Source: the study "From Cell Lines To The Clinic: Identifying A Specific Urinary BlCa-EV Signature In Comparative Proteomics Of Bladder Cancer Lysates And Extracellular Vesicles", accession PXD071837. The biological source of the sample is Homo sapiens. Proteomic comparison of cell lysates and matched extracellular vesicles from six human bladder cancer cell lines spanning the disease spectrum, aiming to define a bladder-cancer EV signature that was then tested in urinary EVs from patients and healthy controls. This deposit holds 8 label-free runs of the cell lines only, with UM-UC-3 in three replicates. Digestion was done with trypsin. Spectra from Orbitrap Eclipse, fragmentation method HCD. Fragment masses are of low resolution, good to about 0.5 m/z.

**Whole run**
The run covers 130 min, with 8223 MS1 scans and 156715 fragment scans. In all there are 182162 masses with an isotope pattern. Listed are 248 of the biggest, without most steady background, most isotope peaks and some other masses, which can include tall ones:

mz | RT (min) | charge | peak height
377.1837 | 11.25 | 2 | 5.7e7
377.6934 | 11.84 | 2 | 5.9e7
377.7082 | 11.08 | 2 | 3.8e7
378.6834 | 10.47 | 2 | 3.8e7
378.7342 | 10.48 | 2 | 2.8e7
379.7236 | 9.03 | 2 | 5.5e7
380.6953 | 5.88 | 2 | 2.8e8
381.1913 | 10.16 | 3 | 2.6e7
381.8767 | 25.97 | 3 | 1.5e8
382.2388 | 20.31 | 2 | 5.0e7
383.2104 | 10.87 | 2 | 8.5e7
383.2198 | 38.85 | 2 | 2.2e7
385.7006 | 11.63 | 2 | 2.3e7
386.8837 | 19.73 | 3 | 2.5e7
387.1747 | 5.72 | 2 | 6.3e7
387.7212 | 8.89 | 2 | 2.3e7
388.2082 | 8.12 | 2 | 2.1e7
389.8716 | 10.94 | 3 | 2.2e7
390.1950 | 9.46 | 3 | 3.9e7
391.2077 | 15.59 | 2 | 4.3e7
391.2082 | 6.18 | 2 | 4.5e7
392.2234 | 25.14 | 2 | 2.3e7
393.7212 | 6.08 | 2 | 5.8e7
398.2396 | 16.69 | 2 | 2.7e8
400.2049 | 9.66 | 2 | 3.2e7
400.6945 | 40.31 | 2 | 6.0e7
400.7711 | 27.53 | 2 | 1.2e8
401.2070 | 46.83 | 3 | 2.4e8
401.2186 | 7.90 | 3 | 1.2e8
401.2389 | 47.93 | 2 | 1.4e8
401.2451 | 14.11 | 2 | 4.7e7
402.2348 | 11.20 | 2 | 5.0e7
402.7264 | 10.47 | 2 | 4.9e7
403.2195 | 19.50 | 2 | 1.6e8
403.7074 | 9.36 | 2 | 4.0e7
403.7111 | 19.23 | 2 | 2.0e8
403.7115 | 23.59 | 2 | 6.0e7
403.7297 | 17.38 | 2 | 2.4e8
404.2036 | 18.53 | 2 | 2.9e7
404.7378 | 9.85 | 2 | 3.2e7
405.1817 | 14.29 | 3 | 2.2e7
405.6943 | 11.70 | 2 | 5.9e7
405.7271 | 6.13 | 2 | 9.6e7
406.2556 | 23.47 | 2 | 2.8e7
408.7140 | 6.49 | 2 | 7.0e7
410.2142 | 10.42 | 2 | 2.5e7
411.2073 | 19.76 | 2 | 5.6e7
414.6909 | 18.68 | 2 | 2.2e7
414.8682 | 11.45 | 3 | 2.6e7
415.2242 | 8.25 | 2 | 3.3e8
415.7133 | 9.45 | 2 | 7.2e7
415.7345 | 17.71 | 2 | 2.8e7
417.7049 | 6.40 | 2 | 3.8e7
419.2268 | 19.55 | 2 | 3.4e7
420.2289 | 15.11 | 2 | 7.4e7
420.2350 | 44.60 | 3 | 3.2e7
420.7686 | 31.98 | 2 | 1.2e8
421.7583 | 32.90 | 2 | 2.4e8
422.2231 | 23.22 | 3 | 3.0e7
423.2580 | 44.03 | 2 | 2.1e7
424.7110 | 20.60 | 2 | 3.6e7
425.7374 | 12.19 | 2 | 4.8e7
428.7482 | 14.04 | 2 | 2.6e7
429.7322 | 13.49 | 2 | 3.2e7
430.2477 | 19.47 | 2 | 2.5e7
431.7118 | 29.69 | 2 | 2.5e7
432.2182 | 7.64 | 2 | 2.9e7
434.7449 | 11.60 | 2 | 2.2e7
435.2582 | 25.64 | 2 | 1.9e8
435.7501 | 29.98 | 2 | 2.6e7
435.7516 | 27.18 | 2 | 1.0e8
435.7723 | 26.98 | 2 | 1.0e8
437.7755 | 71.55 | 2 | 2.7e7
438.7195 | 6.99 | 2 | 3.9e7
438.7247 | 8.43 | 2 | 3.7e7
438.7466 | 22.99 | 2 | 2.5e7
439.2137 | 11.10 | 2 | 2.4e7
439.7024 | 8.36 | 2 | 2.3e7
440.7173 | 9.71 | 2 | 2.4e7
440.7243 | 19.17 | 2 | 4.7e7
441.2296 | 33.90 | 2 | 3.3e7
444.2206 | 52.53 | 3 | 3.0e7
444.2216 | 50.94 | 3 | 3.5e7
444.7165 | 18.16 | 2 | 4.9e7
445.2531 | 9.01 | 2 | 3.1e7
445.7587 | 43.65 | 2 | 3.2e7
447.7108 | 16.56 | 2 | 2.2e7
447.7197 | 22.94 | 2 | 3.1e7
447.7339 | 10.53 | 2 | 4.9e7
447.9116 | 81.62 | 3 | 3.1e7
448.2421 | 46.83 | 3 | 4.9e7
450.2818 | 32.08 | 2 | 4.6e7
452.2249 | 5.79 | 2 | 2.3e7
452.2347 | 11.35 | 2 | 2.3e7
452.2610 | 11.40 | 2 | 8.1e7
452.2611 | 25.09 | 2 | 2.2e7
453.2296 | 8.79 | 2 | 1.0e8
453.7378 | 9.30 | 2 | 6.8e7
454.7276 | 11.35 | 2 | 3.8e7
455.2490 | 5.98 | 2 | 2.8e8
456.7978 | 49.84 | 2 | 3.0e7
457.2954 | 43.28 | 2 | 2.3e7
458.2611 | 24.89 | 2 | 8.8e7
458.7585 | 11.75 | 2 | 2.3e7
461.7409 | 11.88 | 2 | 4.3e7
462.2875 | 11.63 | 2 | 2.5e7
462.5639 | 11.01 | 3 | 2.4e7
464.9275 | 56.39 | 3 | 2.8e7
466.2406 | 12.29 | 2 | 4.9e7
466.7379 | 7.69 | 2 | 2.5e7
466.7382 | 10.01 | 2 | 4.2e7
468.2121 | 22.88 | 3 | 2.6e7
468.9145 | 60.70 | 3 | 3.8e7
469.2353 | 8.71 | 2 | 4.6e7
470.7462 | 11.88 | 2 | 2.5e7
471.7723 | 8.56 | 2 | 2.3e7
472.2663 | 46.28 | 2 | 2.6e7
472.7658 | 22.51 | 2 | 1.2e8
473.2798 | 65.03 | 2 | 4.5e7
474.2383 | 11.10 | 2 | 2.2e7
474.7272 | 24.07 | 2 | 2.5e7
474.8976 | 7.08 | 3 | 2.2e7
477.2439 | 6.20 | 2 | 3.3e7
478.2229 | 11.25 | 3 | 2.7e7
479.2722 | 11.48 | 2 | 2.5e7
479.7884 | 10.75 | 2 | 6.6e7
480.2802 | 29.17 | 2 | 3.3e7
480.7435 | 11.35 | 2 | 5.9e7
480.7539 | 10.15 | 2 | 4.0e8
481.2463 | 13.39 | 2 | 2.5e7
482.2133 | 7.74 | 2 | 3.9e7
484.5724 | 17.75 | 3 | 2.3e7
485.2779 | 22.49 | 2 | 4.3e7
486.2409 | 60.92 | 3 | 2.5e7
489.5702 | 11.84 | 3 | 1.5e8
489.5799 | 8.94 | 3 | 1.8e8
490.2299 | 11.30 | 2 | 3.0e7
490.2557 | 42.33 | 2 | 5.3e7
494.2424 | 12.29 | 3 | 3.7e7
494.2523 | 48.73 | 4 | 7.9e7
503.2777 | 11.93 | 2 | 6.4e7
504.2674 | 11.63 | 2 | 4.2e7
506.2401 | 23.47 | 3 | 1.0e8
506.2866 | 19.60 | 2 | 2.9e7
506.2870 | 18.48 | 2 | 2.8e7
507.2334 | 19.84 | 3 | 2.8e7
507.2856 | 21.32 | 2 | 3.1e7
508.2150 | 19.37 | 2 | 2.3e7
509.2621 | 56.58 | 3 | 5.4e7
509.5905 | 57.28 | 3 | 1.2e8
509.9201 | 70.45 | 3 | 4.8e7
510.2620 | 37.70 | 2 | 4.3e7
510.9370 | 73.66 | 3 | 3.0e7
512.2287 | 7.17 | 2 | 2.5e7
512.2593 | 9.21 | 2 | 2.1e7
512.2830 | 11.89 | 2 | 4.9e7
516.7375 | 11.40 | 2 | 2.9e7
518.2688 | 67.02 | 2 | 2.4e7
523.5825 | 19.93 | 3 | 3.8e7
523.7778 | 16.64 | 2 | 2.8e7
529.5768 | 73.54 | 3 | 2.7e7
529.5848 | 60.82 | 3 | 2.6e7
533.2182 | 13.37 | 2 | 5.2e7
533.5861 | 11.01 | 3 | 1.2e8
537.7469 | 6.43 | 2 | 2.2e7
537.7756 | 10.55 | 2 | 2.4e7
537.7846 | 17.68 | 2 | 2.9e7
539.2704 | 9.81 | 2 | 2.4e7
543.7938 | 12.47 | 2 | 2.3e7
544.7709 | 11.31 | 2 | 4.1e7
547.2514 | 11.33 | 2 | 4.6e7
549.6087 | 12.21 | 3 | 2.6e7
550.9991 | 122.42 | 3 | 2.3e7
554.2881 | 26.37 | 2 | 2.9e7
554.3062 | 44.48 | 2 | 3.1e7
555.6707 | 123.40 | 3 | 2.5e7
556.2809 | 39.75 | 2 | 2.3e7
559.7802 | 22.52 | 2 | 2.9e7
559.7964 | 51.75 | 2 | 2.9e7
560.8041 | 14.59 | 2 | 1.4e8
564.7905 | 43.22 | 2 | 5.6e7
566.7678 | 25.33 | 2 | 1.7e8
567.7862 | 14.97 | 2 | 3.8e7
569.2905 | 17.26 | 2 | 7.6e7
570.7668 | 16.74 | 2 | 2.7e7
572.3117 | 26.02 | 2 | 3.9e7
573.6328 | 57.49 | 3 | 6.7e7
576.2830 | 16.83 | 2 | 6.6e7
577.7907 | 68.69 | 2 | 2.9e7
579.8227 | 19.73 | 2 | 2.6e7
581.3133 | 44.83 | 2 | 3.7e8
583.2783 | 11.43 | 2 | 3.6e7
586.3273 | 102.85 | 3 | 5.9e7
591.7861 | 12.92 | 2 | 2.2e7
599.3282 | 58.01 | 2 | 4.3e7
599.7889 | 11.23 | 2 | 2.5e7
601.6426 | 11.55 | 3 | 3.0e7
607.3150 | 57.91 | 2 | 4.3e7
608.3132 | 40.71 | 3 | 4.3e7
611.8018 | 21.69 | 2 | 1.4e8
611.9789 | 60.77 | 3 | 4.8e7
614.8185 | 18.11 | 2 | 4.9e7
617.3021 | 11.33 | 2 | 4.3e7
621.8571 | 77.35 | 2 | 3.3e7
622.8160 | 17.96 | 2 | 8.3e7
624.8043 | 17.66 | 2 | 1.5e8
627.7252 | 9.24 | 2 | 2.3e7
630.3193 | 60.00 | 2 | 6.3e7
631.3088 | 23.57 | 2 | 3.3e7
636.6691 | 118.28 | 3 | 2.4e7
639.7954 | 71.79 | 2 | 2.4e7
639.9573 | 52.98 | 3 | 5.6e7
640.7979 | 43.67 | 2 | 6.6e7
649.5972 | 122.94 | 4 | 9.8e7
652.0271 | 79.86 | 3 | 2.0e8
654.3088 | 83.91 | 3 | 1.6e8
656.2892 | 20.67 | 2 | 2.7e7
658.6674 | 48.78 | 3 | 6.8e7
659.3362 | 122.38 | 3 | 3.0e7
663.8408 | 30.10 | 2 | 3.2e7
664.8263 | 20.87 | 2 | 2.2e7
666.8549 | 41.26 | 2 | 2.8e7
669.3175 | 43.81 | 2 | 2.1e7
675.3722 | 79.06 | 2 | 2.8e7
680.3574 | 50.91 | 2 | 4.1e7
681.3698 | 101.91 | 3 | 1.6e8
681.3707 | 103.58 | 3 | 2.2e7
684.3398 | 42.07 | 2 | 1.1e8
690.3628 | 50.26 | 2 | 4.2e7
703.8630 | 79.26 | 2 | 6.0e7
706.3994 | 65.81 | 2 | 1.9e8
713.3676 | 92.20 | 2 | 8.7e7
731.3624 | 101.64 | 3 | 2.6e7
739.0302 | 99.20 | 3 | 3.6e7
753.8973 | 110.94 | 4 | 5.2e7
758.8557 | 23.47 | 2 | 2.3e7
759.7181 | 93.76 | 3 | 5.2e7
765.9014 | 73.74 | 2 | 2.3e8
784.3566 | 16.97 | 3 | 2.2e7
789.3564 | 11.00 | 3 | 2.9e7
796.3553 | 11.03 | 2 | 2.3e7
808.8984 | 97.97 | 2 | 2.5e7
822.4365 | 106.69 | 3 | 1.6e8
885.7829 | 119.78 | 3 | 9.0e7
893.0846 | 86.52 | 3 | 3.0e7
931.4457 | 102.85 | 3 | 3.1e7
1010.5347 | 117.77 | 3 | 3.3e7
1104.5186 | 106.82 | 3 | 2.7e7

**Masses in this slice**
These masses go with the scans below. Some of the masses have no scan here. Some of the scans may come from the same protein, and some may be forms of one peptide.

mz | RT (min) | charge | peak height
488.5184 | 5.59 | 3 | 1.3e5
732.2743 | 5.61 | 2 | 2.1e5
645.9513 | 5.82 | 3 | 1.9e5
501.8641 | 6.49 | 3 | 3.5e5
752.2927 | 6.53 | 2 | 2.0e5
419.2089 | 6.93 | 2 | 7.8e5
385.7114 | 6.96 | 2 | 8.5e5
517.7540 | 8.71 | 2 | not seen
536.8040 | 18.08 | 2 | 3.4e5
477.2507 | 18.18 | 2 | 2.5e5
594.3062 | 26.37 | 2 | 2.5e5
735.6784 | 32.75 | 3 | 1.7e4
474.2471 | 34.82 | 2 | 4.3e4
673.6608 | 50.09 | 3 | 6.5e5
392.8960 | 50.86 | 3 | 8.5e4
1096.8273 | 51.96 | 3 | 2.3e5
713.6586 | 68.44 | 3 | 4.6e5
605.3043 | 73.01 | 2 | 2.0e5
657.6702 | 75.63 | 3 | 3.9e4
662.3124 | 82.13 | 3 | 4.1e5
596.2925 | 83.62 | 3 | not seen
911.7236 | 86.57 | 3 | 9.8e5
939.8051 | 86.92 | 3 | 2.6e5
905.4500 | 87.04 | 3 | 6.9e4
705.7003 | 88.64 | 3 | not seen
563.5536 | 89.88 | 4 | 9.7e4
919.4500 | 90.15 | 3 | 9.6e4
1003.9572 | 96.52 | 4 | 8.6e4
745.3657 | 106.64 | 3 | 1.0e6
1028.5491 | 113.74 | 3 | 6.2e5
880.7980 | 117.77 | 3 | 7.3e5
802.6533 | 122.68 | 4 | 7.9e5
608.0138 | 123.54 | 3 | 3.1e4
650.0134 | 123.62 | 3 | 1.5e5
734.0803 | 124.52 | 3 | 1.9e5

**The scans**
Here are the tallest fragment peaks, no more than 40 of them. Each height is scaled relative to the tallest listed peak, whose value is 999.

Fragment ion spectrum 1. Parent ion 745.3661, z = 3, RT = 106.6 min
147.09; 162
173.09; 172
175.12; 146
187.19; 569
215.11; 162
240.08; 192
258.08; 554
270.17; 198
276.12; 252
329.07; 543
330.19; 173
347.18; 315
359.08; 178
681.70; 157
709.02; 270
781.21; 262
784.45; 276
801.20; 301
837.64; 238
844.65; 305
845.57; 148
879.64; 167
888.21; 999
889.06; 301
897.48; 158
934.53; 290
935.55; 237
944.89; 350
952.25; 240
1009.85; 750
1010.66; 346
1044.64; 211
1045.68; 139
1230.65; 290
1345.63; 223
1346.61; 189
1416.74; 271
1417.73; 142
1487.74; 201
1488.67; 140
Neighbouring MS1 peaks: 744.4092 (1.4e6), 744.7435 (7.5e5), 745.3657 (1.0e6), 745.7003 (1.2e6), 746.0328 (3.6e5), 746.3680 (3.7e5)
Peak annotations:
- 147.09: y1
- 175.12: b2
- 258.08: b3-H2O or y2-H2O
- 276.12: b3 or y2
- 347.18: b4
- 709.02: y12^2+
- 784.45: y6
- 801.20: y14^2+
- 844.65: y15^2+
- 888.21: y16^2+
- 897.48: y7
- 944.89: y17^2+
- 1044.64: y8 or b20^2+
- 1230.65: y10
- 1345.63: y11
- 1346.61: y11 isotope
- 1416.74: y12
- 1417.73: y12 isotope
- 1487.74: y13
- 1488.67: y13 isotope
Matches:
#1 SSTAISSIAADGEFLHELEEK (99%)

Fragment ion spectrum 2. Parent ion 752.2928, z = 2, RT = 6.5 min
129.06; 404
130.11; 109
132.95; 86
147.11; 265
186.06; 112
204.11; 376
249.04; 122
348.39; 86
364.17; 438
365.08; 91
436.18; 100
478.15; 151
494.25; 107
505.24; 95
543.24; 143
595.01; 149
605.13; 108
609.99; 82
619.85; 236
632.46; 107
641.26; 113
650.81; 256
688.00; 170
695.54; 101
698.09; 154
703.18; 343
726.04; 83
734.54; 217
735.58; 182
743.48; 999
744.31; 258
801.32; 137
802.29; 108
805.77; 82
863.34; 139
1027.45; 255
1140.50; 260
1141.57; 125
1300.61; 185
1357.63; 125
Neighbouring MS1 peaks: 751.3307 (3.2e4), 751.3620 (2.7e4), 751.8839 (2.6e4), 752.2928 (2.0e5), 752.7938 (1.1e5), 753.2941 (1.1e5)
Peak annotations:
- 129.06: y1-H2O
- 147.11: y1
- 186.06: y2-H2O
- 204.11: y2
- 364.17: y3
- 365.08: y3 isotope
- 478.15: y4
- 543.24: b4
- 609.99: y9^2+
- 641.26: y5
- 650.81: b9^2+
- 688.00: y10^2+
- 703.18: b5
- 743.48: p-H2O^2+
- 801.32: y6
- 863.34: b6
- 1140.50: b8
- 1141.57: b8 isotope
Matches:
#1 EREQC(+57.02)C(+57.02)YNC(+57.02)GK (99%)

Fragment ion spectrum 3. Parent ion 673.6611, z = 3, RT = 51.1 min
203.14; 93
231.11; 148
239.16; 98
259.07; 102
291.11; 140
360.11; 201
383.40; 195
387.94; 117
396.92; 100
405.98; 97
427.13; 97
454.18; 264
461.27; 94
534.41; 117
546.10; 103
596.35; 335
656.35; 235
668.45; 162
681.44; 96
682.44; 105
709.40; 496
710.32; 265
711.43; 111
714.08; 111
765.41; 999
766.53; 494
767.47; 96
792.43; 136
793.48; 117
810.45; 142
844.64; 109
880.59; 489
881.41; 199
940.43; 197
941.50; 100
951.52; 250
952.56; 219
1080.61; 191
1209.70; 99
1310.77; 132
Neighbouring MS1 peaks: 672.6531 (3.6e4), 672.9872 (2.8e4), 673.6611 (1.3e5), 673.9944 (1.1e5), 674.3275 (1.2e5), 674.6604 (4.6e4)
Peak annotations:
- 239.16: b2
- 291.11: y3
- 383.40: y7^2+
- 405.98: b8^2+
- 454.18: y4
- 461.27: b9-H2O^2+
- 596.35: b6
- 668.45: y6
- 681.44: a7
- 709.40: b7
- 710.32: b7 isotope
- 765.41: y7
- 766.53: y7 isotope
- 792.43: b8-H2O
- 810.45: b8
- 880.59: y8
- 881.41: y8 isotope
- 951.52: y9
- 1080.61: y10
- 1209.70: y11
- 1310.77: y12
Matches:
#1 THSVNGITEEADPTIYSGK (98%)

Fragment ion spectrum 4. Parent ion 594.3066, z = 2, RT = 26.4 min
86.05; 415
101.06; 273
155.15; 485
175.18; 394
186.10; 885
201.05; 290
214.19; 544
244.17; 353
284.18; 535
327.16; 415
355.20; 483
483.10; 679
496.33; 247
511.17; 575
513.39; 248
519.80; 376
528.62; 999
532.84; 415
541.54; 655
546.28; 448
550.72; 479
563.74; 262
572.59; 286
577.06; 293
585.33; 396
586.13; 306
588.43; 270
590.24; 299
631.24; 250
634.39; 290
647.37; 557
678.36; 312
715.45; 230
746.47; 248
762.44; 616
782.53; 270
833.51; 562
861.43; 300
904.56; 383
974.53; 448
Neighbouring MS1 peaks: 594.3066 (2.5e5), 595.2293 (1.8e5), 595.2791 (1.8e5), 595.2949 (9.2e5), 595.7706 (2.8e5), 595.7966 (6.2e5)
Peak annotations:
- 155.15: b2
- 244.17: y2
- 284.18: b3
- 355.20: b4
- 513.39: a6
- 585.33: p-H2O^2+
- 647.37: y5
- 746.47: y6
- 833.51: y7
- 904.56: y8
Matches:
#1 PGEASVFQQPK (99%)

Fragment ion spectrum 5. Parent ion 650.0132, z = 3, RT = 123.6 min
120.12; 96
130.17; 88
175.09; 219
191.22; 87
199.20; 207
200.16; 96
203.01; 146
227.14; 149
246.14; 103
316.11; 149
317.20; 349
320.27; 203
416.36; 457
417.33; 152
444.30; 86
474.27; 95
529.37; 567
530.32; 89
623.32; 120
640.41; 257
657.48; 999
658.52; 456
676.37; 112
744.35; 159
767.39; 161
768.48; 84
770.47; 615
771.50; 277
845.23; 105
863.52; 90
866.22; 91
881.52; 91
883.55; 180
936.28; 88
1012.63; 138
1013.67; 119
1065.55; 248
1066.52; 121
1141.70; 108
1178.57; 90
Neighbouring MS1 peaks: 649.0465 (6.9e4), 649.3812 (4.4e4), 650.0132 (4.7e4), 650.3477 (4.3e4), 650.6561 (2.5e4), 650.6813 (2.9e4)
Peak annotations:
- 175.09: y1
- 246.14: y2
- 316.11: b3-H2O
- 317.20: y3
- 416.36: y4
- 417.33: y4 isotope
- 444.30: b5-H2O
- 529.37: y5
- 530.32: y5 isotope
- 640.41: y6-NH3
- 657.48: y6
- 658.52: y6 isotope
- 676.37: b7
- 744.35: y13^2+
- 767.39: b14^2+
- 770.47: y7
- 771.50: y7 isotope
- 883.55: y8
- 1012.63: y9
- 1065.55: b10
- 1066.52: b10 isotope
- 1141.70: y10
- 1178.57: b11
Matches:
#1 TTMAGLTMEELIQLVAAR (99%)

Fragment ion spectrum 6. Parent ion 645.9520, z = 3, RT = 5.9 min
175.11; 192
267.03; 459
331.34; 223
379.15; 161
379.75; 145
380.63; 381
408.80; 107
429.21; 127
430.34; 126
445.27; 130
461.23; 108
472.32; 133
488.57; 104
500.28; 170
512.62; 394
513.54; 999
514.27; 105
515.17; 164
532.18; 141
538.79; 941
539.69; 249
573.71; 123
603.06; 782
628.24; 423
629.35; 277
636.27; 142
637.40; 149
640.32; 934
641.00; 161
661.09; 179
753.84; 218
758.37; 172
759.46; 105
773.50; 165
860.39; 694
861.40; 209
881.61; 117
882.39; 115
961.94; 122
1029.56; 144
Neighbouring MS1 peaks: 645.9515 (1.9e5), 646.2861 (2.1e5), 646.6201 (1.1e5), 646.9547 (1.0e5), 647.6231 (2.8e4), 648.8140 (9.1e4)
Peak annotations:
- 175.11: y1
- 267.03: y5^2+
- 331.34: y2 or y6^2+
- 472.32: b9-H2O^2+
- 488.57: y9^2+
- 514.27: y5-H2O
- 532.18: y5
- 538.79: y10^2+
- 573.71: b11^2+
- 603.06: y17^3+
- 640.32: p-H2O^3+
- 661.09: y12^2+
- 753.84: y14^2+
- 860.39: b8
- 861.40: b8 isotope
- 881.61: b17^2+
Matches:
#1 EGSRGEEDTGQEEGGSRR (99%)

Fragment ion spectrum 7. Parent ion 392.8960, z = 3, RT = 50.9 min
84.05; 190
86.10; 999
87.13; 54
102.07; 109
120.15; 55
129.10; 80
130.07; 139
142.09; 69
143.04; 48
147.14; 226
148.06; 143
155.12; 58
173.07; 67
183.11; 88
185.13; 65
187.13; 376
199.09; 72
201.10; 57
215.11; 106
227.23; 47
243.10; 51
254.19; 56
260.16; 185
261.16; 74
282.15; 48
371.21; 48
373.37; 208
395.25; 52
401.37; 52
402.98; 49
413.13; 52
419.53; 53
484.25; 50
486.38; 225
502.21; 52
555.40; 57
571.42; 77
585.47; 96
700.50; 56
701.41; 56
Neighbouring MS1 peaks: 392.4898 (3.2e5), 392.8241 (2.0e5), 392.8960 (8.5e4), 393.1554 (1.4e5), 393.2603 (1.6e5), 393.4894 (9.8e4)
Peak annotations: no assignments
Matches: no reliable match

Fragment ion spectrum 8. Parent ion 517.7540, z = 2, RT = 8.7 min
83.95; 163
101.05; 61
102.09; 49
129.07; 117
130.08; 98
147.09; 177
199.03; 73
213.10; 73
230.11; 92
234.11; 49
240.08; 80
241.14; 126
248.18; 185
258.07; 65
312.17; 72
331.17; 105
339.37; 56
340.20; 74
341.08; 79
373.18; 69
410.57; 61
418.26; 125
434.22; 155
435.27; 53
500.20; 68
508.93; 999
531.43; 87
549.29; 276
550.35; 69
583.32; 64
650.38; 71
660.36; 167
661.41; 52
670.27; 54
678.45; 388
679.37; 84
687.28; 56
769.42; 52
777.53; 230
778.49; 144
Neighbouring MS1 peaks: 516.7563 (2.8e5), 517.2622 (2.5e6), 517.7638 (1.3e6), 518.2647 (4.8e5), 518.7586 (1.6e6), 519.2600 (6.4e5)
Peak annotations:
- 101.05: a1
- 129.07: y1-H2O
- 147.09: y1
- 230.11: a2 or y2-H2O
- 240.08: b2-H2O
- 241.14: b2-NH3
- 248.18: y2
- 258.07: b2
- 340.20: b3-NH3
- 434.22: y4
- 435.27: y4 isotope
- 508.93: p-H2O^2+
- 549.29: y5
- 550.35: y5 isotope
- 583.32: b5-H2O
- 660.36: y6-H2O
- 670.27: b6-H2O
- 678.45: y6
- 679.37: y6 isotope
- 769.42: b7-H2O
- 777.53: y7
- 778.49: y7 isotope
Matches:
#1 QEVEDSVTK (99%)

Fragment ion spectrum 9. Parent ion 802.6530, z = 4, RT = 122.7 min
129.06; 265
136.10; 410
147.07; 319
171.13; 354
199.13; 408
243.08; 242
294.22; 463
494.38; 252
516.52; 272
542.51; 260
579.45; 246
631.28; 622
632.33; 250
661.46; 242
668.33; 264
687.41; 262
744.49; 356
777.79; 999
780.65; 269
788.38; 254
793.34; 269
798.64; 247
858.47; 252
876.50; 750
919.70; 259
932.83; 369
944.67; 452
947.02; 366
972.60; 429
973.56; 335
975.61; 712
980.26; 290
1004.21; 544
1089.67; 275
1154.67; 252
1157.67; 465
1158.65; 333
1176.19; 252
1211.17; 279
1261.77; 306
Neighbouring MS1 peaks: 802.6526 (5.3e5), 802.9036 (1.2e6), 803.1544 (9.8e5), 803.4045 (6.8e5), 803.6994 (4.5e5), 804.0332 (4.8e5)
Peak annotations:
- 129.06: y1-H2O
- 136.10: imm(Y)
- 147.07: y1
- 171.13: a2
- 199.13: b2
- 294.22: y2
- 494.38: y4
- 579.45: y10^2+
- 631.28: y5
- 632.33: y5 isotope
- 687.41: b7
- 744.49: y6
- 788.38: b8
- 932.83: y16^2+
- 944.67: b18^2+
- 972.60: y8
- 973.56: y8 isotope
- 980.26: y26^3+
- 1004.21: y27^3+
- 1089.67: y19^2+
- 1157.67: y10
- 1158.65: y10 isotope
- 1176.19: b22^2+
Matches:
#1 TPAGNFVTLEEGKGDLEEYGQDLLHTVFK (99%)

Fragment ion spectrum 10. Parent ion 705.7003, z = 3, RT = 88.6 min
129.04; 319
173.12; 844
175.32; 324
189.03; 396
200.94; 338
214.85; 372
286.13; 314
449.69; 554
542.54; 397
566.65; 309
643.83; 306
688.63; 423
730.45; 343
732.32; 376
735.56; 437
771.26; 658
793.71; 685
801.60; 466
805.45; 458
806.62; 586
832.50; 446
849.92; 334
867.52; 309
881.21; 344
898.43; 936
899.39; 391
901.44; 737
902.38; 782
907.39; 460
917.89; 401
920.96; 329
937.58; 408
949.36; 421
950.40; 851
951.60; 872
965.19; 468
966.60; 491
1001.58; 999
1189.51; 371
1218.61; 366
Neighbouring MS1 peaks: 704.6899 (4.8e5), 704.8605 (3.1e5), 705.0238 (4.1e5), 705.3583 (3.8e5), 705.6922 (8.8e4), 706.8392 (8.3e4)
Peak annotations:
- 175.32: y1
- 189.03: a2
- 730.45: y7
- 801.60: y8
- 849.92: y16^2+
- 898.43: y9
- 899.39: y9 isotope
- 950.40: y18^2+
Matches:
#1 DTSLDFRPVVSPANGVEGVR (90%)

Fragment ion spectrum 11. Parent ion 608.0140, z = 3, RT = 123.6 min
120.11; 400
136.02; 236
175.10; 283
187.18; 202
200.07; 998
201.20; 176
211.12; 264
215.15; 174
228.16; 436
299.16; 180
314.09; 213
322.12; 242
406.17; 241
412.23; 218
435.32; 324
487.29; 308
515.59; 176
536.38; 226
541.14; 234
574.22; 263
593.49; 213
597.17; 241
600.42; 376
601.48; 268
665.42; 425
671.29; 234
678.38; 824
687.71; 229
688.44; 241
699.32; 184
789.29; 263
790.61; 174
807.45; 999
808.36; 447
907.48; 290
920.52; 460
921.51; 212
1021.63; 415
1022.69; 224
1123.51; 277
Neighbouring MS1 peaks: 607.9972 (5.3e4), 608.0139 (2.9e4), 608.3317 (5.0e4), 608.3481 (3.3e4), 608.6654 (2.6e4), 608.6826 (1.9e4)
Peak annotations:
- 136.02: imm(Y)
- 187.18: y3^2+
- 487.29: b4
- 536.38: y4
- 600.42: b5
- 665.42: y5
- 699.32: b6
- 907.48: y7
- 1123.51: y9
Matches:
#1 YPLIIVSEEIEYLLK (90%)

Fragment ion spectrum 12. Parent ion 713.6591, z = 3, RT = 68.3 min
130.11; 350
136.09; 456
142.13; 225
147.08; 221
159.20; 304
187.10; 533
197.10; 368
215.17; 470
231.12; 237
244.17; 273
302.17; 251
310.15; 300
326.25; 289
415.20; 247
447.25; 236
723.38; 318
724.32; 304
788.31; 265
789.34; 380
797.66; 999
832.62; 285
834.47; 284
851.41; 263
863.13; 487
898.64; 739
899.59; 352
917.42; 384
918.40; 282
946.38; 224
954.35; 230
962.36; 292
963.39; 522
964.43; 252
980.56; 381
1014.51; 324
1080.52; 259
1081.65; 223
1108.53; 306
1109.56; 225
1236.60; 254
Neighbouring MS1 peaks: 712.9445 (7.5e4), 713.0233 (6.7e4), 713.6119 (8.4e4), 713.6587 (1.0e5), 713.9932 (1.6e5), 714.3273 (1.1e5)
Peak annotations:
- 130.11: y1-NH3
- 136.09: imm(Y)
- 147.08: y1
- 159.20: imm(W)
- 187.10: a2
- 215.17: b2
- 302.17: b6^2+
- 310.15: y2
- 326.25: b3-H2O
- 415.20: b4
- 447.25: y3
- 723.38: y5
- 788.31: y13-H2O^2+
- 797.66: y13^2+
- 834.47: y6-NH3
- 851.41: y6
- 863.13: y14^2+
- 898.64: y15^2+
- 963.39: y16^2+
- 980.56: y7
- 1108.53: y8
- 1109.56: y8 isotope
- 1236.60: y9
Matches:
#1 LTEAMGGGWQQEQFEHYK (99%)

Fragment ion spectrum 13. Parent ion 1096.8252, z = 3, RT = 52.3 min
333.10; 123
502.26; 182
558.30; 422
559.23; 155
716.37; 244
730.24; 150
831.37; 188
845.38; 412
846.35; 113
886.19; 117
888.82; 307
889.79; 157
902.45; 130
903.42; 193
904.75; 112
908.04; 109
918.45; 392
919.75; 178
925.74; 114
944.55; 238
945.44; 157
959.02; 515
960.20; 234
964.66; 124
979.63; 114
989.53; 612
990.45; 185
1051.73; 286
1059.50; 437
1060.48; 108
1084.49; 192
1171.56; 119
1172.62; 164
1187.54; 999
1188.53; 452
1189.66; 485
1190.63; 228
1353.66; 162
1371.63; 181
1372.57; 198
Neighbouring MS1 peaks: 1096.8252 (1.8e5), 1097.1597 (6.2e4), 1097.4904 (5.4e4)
Peak annotations:
- 333.10: y3
- 502.26: b4
- 558.30: y5
- 559.23: y5 isotope
- 716.37: y7
- 730.24: b6
- 831.37: y8 or y16^2+
- 845.38: b7
- 846.35: b7 isotope
- 918.45: y9
- 944.55: b8
- 945.44: b8 isotope
- 959.02: y19^2+
- 989.53: y10
- 990.45: y10 isotope
- 1059.50: b9
- 1060.48: b9 isotope
- 1084.49: b20-H2O^2+ or y11-H2O
- 1171.56: y12-H2O
- 1172.62: y23^2+ or y12-NH3
- 1187.54: b10
- 1188.53: b10 isotope
- 1189.66: y12
- 1190.63: y12 isotope
- 1353.66: b12-H2O
- 1371.63: b12
Matches:
#1 REESPMDVDQPSPSAQDTQSIASDGTPQGEK via the M+1 peak (90%)

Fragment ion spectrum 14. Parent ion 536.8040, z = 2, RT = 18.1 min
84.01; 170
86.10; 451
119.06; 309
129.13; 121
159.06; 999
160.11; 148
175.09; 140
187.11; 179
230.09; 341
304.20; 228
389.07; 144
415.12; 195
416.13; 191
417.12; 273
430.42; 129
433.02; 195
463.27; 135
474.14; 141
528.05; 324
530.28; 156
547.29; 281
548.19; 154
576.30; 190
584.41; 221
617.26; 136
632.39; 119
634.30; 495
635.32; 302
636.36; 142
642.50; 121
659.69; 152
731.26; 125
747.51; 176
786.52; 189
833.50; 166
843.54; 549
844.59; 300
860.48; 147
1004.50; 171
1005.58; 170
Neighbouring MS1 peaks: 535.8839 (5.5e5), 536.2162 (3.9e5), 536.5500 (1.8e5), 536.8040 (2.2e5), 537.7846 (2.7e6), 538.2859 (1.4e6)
Peak annotations:
- 86.10: imm(L/I)
- 175.09: y1
- 230.09: b2
- 304.20: y2
- 417.12: y3
- 528.05: p-H2O^2+
- 530.28: y4
- 843.54: y7
- 844.59: y7 isotope
Matches:
#1 TQAELLLER (95%)

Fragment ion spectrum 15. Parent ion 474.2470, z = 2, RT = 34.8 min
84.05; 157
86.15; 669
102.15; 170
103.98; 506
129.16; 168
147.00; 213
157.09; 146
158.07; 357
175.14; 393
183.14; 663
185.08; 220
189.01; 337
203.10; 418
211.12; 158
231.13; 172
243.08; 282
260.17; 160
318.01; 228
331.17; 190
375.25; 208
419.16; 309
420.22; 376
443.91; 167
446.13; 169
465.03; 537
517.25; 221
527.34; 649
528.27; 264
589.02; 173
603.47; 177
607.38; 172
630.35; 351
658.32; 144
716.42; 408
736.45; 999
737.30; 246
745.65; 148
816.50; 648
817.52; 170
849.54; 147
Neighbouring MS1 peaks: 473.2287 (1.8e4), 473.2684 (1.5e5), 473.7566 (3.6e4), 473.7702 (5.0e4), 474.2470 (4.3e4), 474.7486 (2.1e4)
Peak annotations:
- 86.15: imm(L/I)
- 147.00: y1
- 189.01: b2
- 243.08: y2-NH3
- 260.17: y2
- 318.01: b3
- 331.17: y3
- 446.13: y4
- 465.03: p-H2O^2+
- 517.25: y5
- 630.35: y6
- 816.50: y8
- 817.52: y8 isotope
Matches:
#1 MGEIADAIK (99%)

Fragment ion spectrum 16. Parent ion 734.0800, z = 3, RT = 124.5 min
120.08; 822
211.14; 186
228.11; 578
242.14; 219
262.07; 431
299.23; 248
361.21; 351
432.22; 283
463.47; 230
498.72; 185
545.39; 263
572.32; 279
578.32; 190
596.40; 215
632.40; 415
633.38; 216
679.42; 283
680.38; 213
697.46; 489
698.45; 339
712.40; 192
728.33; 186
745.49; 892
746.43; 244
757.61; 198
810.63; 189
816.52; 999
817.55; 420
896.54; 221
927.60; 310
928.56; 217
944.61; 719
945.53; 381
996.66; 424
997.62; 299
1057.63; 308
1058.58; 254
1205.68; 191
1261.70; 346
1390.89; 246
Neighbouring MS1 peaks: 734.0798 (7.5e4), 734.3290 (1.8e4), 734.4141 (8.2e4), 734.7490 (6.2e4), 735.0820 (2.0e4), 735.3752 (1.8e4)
Peak annotations:
- 120.08: imm(F)
- 211.14: b2-NH3
- 228.11: b2
- 262.07: y2
- 299.23: b3
- 361.21: y3
- 432.22: y4
- 498.72: b10^2+
- 545.39: y5
- 572.32: b11^2+
- 578.32: b6-H2O
- 596.40: b6
- 632.40: y6
- 633.38: y6 isotope
- 679.42: b7-H2O
- 697.46: b7
- 745.49: y7
- 746.43: y7 isotope
- 810.63: b8
- 816.52: y8
- 817.55: y8 isotope
- 927.60: y9-NH3
- 928.56: y9-NH3 isotope
- 944.61: y9
- 945.53: y9 isotope
- 996.66: b10
- 997.62: b10 isotope
- 1057.63: y10
- 1058.58: y10 isotope
- 1261.70: y12
- 1390.89: y13
Matches:
#1 VQAPTVTIEGFLQALSLAVDK (99%)

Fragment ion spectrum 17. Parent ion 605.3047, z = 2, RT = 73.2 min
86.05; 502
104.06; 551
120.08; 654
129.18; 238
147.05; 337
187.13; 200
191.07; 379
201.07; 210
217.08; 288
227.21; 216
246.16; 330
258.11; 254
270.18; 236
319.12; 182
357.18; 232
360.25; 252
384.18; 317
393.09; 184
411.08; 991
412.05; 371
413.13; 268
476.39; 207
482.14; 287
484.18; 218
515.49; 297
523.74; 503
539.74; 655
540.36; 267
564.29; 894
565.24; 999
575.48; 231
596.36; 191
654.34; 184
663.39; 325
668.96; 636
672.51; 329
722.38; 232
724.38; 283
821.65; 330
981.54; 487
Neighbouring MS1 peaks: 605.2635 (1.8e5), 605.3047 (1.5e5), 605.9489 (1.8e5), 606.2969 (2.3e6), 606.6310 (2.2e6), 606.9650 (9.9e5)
Peak annotations:
- 120.08: imm(F)
- 129.18: y1-H2O
- 147.05: y1
- 201.07: a2
- 246.16: y2
- 357.18: y3-H2O
- 476.39: y4
- 539.74: y9^2+
- 575.48: y5
- 596.36: p-H2O^2+
- 722.38: y6
- 821.65: y7
- 981.54: y8
Matches:
#1 MPC(+57.02)VFVTEVK (99%)

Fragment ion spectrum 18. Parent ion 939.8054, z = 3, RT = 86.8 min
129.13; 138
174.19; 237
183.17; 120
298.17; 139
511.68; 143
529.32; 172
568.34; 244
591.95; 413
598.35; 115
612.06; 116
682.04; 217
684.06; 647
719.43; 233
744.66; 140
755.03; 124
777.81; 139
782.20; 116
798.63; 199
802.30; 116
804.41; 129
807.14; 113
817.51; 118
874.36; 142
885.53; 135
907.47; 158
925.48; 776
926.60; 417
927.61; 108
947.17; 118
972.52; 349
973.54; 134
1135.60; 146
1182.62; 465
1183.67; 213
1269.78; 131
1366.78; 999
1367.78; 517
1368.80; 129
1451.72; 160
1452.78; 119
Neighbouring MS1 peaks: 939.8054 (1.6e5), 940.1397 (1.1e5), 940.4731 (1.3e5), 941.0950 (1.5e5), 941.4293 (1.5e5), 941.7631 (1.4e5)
Peak annotations:
- 529.32: b6
- 568.34: b7-H2O
- 591.95: y12^2+
- 598.35: y6
- 612.06: b15^2+
- 682.04: b17-H2O^2+ or y22-H2O^3+
- 684.06: y14^2+
- 719.43: y15^2+
- 755.03: y16^2+
- 798.63: y17^2+
- 885.53: y9
- 907.47: b12-H2O
- 925.48: b12
- 926.60: b12 isotope
- 947.17: y20^2+
- 972.52: y10
- 973.54: y10 isotope
- 1135.60: b14
- 1182.62: y12
- 1183.67: y12 isotope
- 1269.78: y13
- 1366.78: y14
- 1367.78: y14 isotope
- 1451.72: b18
- 1452.78: b18 isotope
Matches:
#1 PGTMAAGGGGPAPLSSAAPSPLSSSLGTAGHR (90%)

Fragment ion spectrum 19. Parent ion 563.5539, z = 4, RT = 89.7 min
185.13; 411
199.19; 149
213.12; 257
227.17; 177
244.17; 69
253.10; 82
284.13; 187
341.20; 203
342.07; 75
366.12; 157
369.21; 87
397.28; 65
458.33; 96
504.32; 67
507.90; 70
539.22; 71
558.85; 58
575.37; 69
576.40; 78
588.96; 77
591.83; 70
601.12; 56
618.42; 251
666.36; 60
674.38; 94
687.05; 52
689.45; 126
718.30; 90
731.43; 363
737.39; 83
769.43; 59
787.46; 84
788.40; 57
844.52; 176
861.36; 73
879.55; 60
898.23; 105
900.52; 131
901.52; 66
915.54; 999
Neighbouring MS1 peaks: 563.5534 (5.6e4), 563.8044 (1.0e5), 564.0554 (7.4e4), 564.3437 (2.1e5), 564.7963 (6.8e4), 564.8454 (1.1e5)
Peak annotations:
- 227.17: y2-NH3
- 244.17: y2
- 253.10: b2
- 341.20: y3
- 366.12: b3
- 458.33: y12^3+
- 539.22: y9^2+
- 576.40: b5
- 588.96: y10^2+
- 687.05: y12^2+
- 861.36: b8-H2O
- 879.55: b8
Matches:
#1 DHIPITDSPVVVQQHMLPPK (99%)

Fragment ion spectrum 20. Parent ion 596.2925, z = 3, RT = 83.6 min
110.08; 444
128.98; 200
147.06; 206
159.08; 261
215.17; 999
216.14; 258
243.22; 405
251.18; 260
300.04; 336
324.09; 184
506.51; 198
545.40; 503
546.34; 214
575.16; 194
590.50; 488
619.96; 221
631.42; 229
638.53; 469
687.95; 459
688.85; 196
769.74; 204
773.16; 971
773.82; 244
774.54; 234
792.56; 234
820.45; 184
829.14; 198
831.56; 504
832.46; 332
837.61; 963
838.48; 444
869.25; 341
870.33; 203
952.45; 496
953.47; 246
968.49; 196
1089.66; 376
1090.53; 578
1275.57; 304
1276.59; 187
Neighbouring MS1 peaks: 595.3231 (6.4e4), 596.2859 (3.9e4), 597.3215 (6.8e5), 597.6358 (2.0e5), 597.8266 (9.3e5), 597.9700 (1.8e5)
Peak annotations:
- 110.08: imm(H)
- 147.06: y1
- 159.08: imm(W)
- 215.17: a2
- 243.22: b2
- 300.04: b3
- 545.40: y9^2+
- 590.50: y5
- 638.53: y10^2+
- 687.95: y11^2+
- 773.16: y13^2+
- 774.54: y7-H2O
- 792.56: y7
- 837.61: y14^2+
- 952.45: y8
- 953.47: y8 isotope
- 1089.66: y9
- 1275.57: y10
- 1276.59: y10 isotope
Matches:
#1 IEGIVWHC(+57.02)SDGC(+57.02)LIK (99%)

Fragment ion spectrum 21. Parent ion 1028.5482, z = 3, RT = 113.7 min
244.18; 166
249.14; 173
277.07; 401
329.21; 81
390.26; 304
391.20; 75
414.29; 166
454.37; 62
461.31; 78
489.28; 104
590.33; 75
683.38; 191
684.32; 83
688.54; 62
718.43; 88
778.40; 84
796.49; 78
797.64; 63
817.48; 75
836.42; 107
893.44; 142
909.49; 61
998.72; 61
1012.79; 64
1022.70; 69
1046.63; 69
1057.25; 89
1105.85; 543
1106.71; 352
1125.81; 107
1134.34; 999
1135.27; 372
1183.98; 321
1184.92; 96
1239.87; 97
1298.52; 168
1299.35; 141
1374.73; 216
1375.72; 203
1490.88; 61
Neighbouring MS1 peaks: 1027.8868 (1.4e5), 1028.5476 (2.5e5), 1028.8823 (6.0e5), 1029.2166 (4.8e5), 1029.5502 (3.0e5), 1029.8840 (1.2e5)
Peak annotations:
- 244.18: y2
- 249.14: a2
- 277.07: b2
- 390.26: b3
- 391.20: b3 isotope
- 414.29: y4
- 461.31: a4
- 489.28: b4
- 590.33: b5
- 683.38: y7
- 684.32: y7 isotope
- 718.43: b6
- 778.40: y8-H2O
- 796.49: y8
- 817.48: b7
- 909.49: y9
- 1022.70: p-H2O^3+
- 1046.63: y10
- 1057.25: y20^2+
- 1105.85: y21^2+
- 1125.81: y22-NH3^2+ or b11
- 1134.34: y22^2+
- 1183.98: y23^2+
- 1298.52: y25^2+
- 1374.73: y13
- 1375.72: y13 isotope
Matches:
#1 YIIVTQVGPGPQILDDPC(+57.02)AHLLGPDGLPK (99%)

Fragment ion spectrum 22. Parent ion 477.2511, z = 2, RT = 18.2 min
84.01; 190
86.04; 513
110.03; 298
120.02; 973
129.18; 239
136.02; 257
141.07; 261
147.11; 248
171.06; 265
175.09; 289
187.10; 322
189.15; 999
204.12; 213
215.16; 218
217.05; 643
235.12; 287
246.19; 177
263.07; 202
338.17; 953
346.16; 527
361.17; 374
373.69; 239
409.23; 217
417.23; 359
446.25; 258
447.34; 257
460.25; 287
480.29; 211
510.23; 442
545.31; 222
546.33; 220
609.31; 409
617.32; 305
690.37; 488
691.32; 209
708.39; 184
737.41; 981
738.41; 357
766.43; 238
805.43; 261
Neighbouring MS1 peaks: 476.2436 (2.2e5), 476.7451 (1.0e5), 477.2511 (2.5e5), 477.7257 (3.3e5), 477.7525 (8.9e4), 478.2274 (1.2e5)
Peak annotations:
- 86.04: imm(L/I)
- 129.18: y1-H2O
- 136.02: imm(Y)
- 147.11: y1
- 189.15: a2
- 217.05: b2
- 246.19: y2 or a3
- 361.17: b4
- 409.23: y3
- 446.25: a5
- 480.29: y4
- 545.31: b6
- 690.37: b7-H2O
- 691.32: b7-H2O isotope
- 708.39: b7
- 737.41: y7
- 738.41: y7 isotope
Matches:
#1 SEGSLAYVK (99%)

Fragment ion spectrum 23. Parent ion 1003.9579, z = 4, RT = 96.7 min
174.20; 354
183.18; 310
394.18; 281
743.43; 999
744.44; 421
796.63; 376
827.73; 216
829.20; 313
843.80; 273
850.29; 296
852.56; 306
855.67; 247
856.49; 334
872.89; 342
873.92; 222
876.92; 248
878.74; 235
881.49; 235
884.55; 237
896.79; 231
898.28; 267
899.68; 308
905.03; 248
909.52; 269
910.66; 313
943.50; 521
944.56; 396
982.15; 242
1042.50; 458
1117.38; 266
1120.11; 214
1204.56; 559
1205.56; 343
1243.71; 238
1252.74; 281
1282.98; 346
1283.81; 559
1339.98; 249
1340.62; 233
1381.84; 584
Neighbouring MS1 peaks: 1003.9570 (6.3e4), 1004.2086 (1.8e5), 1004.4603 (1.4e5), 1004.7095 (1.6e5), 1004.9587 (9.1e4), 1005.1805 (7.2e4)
Peak annotations:
- 394.18: y3
- 796.63: b7
- 898.28: y7-NH3
- 909.52: b8
- 1117.38: y9
- 1204.56: y10
- 1205.56: y10 isotope
- 1282.98: b24^2+
- 1339.98: b25^2+
Matches:
#1 IRQPSVDLTDDDQTSSVPHSAISDIMSSDQETYSC(+57.02)K (90%)

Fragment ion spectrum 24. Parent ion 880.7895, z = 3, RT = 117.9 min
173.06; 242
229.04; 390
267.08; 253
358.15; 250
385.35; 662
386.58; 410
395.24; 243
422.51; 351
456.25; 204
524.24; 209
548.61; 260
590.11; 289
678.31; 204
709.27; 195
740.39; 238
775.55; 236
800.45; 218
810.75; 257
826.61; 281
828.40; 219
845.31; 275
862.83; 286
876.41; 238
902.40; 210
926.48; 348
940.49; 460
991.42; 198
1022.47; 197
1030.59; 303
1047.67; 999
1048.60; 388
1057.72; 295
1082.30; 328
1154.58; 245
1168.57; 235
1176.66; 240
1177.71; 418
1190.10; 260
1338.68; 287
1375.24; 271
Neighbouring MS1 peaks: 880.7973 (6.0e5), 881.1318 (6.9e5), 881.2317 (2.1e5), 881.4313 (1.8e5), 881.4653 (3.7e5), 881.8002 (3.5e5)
Peak annotations:
- 229.04: b2
- 385.35: y3
- 456.25: b4
- 775.55: y6
- 876.41: y7
- 940.49: y16^2+
- 1030.59: y9-NH3
- 1047.67: y9
- 1048.60: y9 isotope
- 1338.68: y11
Matches:
#1 DLLNFTGTIPVMYQGNTYNIPIR (90%)

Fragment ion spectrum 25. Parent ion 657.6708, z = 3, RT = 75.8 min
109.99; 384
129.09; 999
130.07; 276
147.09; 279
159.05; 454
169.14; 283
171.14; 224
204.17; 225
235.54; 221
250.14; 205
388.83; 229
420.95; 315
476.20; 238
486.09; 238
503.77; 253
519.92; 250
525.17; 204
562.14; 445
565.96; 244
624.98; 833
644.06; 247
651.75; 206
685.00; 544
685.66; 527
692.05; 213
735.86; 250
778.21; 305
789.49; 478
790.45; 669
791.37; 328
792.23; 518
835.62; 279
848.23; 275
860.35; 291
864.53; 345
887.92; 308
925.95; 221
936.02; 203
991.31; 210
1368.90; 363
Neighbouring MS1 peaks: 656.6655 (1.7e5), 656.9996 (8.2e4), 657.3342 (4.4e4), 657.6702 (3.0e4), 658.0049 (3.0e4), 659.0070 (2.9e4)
Peak annotations:
- 109.99: imm(H)
- 129.09: y1-H2O
- 147.09: y1
- 159.05: imm(W)
- 169.14: a2
- 204.17: y2
- 388.83: y7^2+
- 476.20: a5
- 486.09: b10^2+ or b5-H2O
- 562.14: y5
- 624.98: y18^3+
- 651.75: p-H2O^3+
- 685.00: y13^2+
- 778.21: y15^2+
- 887.92: y17^2+
- 1368.90: y13
Matches:
#1 VPGYSVPAAEHSTITAWGK (99%)

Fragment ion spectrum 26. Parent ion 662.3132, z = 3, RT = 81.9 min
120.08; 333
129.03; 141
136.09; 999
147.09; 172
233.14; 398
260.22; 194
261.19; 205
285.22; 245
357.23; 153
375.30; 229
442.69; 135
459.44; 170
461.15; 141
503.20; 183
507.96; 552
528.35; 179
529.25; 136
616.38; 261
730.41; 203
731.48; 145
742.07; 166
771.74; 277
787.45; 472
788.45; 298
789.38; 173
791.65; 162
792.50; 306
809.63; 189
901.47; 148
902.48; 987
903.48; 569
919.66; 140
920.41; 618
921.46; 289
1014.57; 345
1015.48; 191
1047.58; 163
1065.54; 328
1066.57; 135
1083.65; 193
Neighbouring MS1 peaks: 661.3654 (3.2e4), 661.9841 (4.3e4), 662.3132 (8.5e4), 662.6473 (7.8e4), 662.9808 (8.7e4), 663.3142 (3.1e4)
Peak annotations:
- 120.08: imm(F)
- 129.03: y1-H2O
- 136.09: imm(Y)
- 147.09: y1
- 233.14: a2
- 260.22: y2
- 261.19: b2
- 357.23: y3-H2O
- 375.30: y3
- 503.20: y4
- 616.38: y5
- 730.41: y6
- 742.07: b12^2+
- 787.45: y7
- 788.45: y7 isotope
- 792.50: b6
- 902.48: y8
- 903.48: y8 isotope
- 920.41: b7
- 921.46: b7 isotope
- 1047.58: y9-H2O
- 1065.54: y9
- 1066.57: y9 isotope
Matches:
#1 LFFHC(+57.02)SQYN(+0.98)GNLQDLK (90%)
#2 LFFHC(+57.02)SQYNGN(+0.98)LQDLK (10%)
Same sequence; the site is what is uncertain.

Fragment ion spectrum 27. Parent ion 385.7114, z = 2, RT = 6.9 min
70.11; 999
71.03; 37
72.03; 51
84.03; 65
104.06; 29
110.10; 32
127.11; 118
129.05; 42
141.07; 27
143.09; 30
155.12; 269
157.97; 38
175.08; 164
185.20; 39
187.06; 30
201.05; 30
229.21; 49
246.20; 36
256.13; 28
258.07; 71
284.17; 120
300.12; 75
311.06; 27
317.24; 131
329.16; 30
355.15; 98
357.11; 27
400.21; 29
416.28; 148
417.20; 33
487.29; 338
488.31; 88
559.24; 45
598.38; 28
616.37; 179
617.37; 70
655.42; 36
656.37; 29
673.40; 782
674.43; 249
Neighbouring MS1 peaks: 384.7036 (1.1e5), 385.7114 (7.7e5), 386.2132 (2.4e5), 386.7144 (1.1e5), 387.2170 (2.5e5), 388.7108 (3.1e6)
Peak annotations:
- 72.03: imm(V)
- 127.11: a2
- 155.12: b2
- 175.08: y1
- 229.21: y2-NH3
- 246.20: y2
- 256.13: a3
- 284.17: b3
- 317.24: y3
- 355.15: b4
- 416.28: y4
- 417.20: y4 isotope
- 487.29: y5
- 488.31: y5 isotope
- 598.38: y6-H2O
- 616.37: y6
- 617.37: y6 isotope
- 655.42: y7-H2O
- 673.40: y7
- 674.43: y7 isotope
Matches:
#1 PGEAVAAR (99%)

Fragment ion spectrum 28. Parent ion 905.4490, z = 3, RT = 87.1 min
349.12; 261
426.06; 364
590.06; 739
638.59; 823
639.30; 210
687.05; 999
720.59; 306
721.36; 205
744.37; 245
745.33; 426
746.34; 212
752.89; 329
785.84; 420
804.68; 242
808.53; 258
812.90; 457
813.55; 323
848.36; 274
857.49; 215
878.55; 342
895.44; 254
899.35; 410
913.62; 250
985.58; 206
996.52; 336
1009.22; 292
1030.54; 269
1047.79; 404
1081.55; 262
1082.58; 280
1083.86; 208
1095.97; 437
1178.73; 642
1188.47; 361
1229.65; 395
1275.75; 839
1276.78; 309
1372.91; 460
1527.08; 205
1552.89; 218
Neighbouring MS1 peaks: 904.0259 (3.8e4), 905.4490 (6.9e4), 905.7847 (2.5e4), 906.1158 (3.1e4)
Peak annotations:
- 590.06: y11^2+
- 638.59: y12^2+
- 687.05: y13^2+
- 720.59: b14^2+
- 808.53: b16-H2O^2+
- 895.44: y8-H2O
- 913.62: y8
- 1081.55: y10
- 1178.73: y11
- 1188.47: b11
- 1275.75: y12
- 1276.78: y12 isotope
- 1372.91: y13
- 1527.08: y15
Matches:
#1 C(+57.02)PSVPTTENSDPGPPPPAPTLVINEK (60%)

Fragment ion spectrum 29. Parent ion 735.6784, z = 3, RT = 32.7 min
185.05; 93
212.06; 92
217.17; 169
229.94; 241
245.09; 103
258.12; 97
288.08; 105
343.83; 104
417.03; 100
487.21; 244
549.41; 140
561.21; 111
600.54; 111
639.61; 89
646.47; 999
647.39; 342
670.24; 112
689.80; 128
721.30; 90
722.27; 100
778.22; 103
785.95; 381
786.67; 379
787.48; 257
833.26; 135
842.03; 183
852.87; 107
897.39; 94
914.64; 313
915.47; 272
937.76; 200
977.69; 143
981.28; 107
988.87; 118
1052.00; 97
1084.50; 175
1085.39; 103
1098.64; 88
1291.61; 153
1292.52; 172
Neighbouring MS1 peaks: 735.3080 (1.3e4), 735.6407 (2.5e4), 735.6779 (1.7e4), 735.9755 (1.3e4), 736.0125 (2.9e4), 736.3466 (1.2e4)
Peak annotations:
- 217.17: a2
- 245.09: b2
- 288.08: y2
- 417.03: y3 or y8^2+
- 549.41: y10^2+ or y16^3+
- 561.21: y5
- 646.47: y12^2+
- 778.22: b17-H2O^2+
- 785.95: y15-H2O^2+
- 914.64: b11
- 937.76: y20^2+
- 981.28: y21^2+
- 1291.61: y12
Matches:
#1 DESGGGGGPTVPPHQEAASGELR (90%)

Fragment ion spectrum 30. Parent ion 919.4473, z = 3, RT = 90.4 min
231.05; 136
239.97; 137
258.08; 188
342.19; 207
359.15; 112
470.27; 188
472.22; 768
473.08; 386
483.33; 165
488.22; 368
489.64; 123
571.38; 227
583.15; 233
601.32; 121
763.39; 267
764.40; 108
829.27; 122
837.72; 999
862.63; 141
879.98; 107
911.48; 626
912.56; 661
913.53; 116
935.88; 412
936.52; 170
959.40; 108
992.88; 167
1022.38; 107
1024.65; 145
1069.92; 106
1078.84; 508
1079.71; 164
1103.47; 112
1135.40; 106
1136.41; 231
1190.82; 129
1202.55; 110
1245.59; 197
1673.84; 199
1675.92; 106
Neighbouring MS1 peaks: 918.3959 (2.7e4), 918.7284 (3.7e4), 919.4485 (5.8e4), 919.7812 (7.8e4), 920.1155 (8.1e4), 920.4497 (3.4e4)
Peak annotations:
- 231.05: b2
- 258.08: y2-H2O
- 342.19: b3-H2O
- 470.27: b4-H2O
- 472.22: y4
- 488.22: b4
- 571.38: y5
- 601.32: b5
- 837.72: y15^2+
- 911.48: y8
- 935.88: y17^2+
- 992.88: y18^2+
- 1024.65: y9
- 1078.84: y20^2+
- 1135.40: y21^2+
Matches:
#1 ETEQINGNPVPDEN(+0.98)GHIPGWVPVEK (35%)
#2 ETEQIN(+0.98)GNPVPDENGHIPGWVPVEK (30%)
#3 ETEQINGN(+0.98)PVPDENGHIPGWVPVEK (15%)
Same sequence; the site is what is uncertain.

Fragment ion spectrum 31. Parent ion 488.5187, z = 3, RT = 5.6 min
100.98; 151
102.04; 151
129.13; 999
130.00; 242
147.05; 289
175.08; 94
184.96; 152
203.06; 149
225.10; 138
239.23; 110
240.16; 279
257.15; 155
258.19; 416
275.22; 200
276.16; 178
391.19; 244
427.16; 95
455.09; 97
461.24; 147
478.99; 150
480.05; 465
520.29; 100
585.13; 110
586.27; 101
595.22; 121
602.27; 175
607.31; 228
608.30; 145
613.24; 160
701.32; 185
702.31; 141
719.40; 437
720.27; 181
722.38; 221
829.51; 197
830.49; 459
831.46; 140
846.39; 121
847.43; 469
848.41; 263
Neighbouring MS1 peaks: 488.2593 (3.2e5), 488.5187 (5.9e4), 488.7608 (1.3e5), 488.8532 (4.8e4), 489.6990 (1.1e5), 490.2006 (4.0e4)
Peak annotations:
- 129.13: y1-H2O
- 147.05: y1
- 203.06: a2
- 258.19: y2-H2O
- 276.16: y2
- 391.19: y3
- 427.16: a4
- 455.09: b4
- 520.29: y4
- 607.31: y5
- 613.24: b6
- 722.38: y6
Matches:
#1 DDSHSAEDSEDEK (99%)

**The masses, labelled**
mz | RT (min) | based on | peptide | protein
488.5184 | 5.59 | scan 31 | DDSHSAEDSEDEK | NUCKS1
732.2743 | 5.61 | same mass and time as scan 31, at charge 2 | DDSHSAEDSEDEK | NUCKS1
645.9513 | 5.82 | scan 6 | EGSRGEEDTGQEEGGSRR | HUWE1
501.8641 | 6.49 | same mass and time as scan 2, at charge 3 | EREQC(+57.02)C(+57.02)YNC(+57.02)GK | CNBP
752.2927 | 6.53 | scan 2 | EREQC(+57.02)C(+57.02)YNC(+57.02)GK | CNBP
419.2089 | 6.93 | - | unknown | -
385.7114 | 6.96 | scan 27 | PGEAVAAR | TK1
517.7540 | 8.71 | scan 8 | QEVEDSVTK | GCC2
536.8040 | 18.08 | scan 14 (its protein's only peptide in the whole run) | TQAELLLER | FANCF (rests on one peptide)
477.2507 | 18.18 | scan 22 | SEGSLAYVK | EXOC2
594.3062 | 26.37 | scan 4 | PGEASVFQQPK | EXOC2
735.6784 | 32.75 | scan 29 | DESGGGGGPTVPPHQEAASGELR | MEPCE
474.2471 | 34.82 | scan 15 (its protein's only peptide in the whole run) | MGEIADAIK | TTC21B (rests on one peptide)
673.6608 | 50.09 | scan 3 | THSVNGITEEADPTIYSGK | CSDE1
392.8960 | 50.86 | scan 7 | unknown | -
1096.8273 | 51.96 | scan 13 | REESPMDVDQPSPSAQDTQSIASDGTPQGEK via the M+1 peak | HUWE1
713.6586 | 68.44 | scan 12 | LTEAMGGGWQQEQFEHYK | SWAP70
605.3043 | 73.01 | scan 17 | MPC(+57.02)VFVTEVK | RLIG1
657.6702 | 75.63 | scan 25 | VPGYSVPAAEHSTITAWGK | NAMPT
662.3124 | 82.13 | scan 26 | LFFHC(+57.02)SQYN(+0.98)GNLQDLK (site uncertain) | CSDE1
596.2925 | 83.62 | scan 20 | IEGIVWHC(+57.02)SDGC(+57.02)LIK | RLIG1
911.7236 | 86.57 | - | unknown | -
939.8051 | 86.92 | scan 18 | PGTMAAGGGGPAPLSSAAPSPLSSSLGTAGHR | SH3KBP1
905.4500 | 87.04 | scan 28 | C(+57.02)PSVPTTENSDPGPPPPAPTLVINEK (uncertain) | POLR3C, if the peptide is right
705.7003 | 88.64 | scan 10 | DTSLDFRPVVSPANGVEGVR | RNF214
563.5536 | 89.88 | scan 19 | DHIPITDSPVVVQQHMLPPK | NUP155
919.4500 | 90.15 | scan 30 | ETEQINGNPVPDEN(+0.98)GHIPGWVPVEK (site uncertain) | RLIG1
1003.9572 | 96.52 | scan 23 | IRQPSVDLTDDDQTSSVPHSAISDIMSSDQETYSC(+57.02)K | CEP170
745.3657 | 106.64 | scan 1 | SSTAISSIAADGEFLHELEEK | NUP155
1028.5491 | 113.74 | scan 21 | YIIVTQVGPGPQILDDPC(+57.02)AHLLGPDGLPK | MVD
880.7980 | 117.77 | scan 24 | DLLNFTGTIPVMYQGNTYNIPIR | UEVLD
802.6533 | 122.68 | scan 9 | TPAGNFVTLEEGKGDLEEYGQDLLHTVFK | NAMPT
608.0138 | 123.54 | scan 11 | YPLIIVSEEIEYLLK | SWAP70
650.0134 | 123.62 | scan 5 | TTMAGLTMEELIQLVAAR | RNF214
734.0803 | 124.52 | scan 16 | VQAPTVTIEGFLQALSLAVDK | TRIP13

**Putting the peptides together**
- Scans 1 and 19: 2 peptides of Nuclear pore complex protein Nup155 (NUP155, O75694). These scans cover residues 479-498 and 1127-1147 of its 1391 residues.
- Scans 3 and 26: 2 peptides of Cold shock domain-containing protein E1 (CSDE1, O75534). These scans cover residues 49-64 and 582-600 of its 798 residues.
- Scans 4 and 22: 2 peptides of Exocyst complex component 2 (EXOC2, Q96KP1). These scans cover residues 198-206 and 640-650 of its 924 residues.
- Scans 5 and 10: 2 peptides of RING finger protein 214 (RNF214, Q8ND24). These scans cover residues 166-185 and 586-603 of its 703 residues.
- Scans 6 and 13: 2 peptides of E3 ubiquitin-protein ligase HUWE1 (HUWE1, Q7Z6Z7). These scans cover residues 1296-1313 and 3805-3835 of its 4374 residues.
- Scans 9 and 25: 2 peptides of Nicotinamide phosphoribosyltransferase (NAMPT, P43490). These scans cover residues 237-255 and 435-463 of its 491 residues.
- Scans 11 and 12: 2 peptides of Switch-associated protein 70 (SWAP70, Q9UH65). These scans cover residues 130-144 and 146-163 of its 585 residues.
- Scans 17, 20 and 30: 3 peptides of RNA ligase 1 (RLIG1, Q8N999). These scans cover residues 11-20, 123-147 and 249-263 of its 325 residues.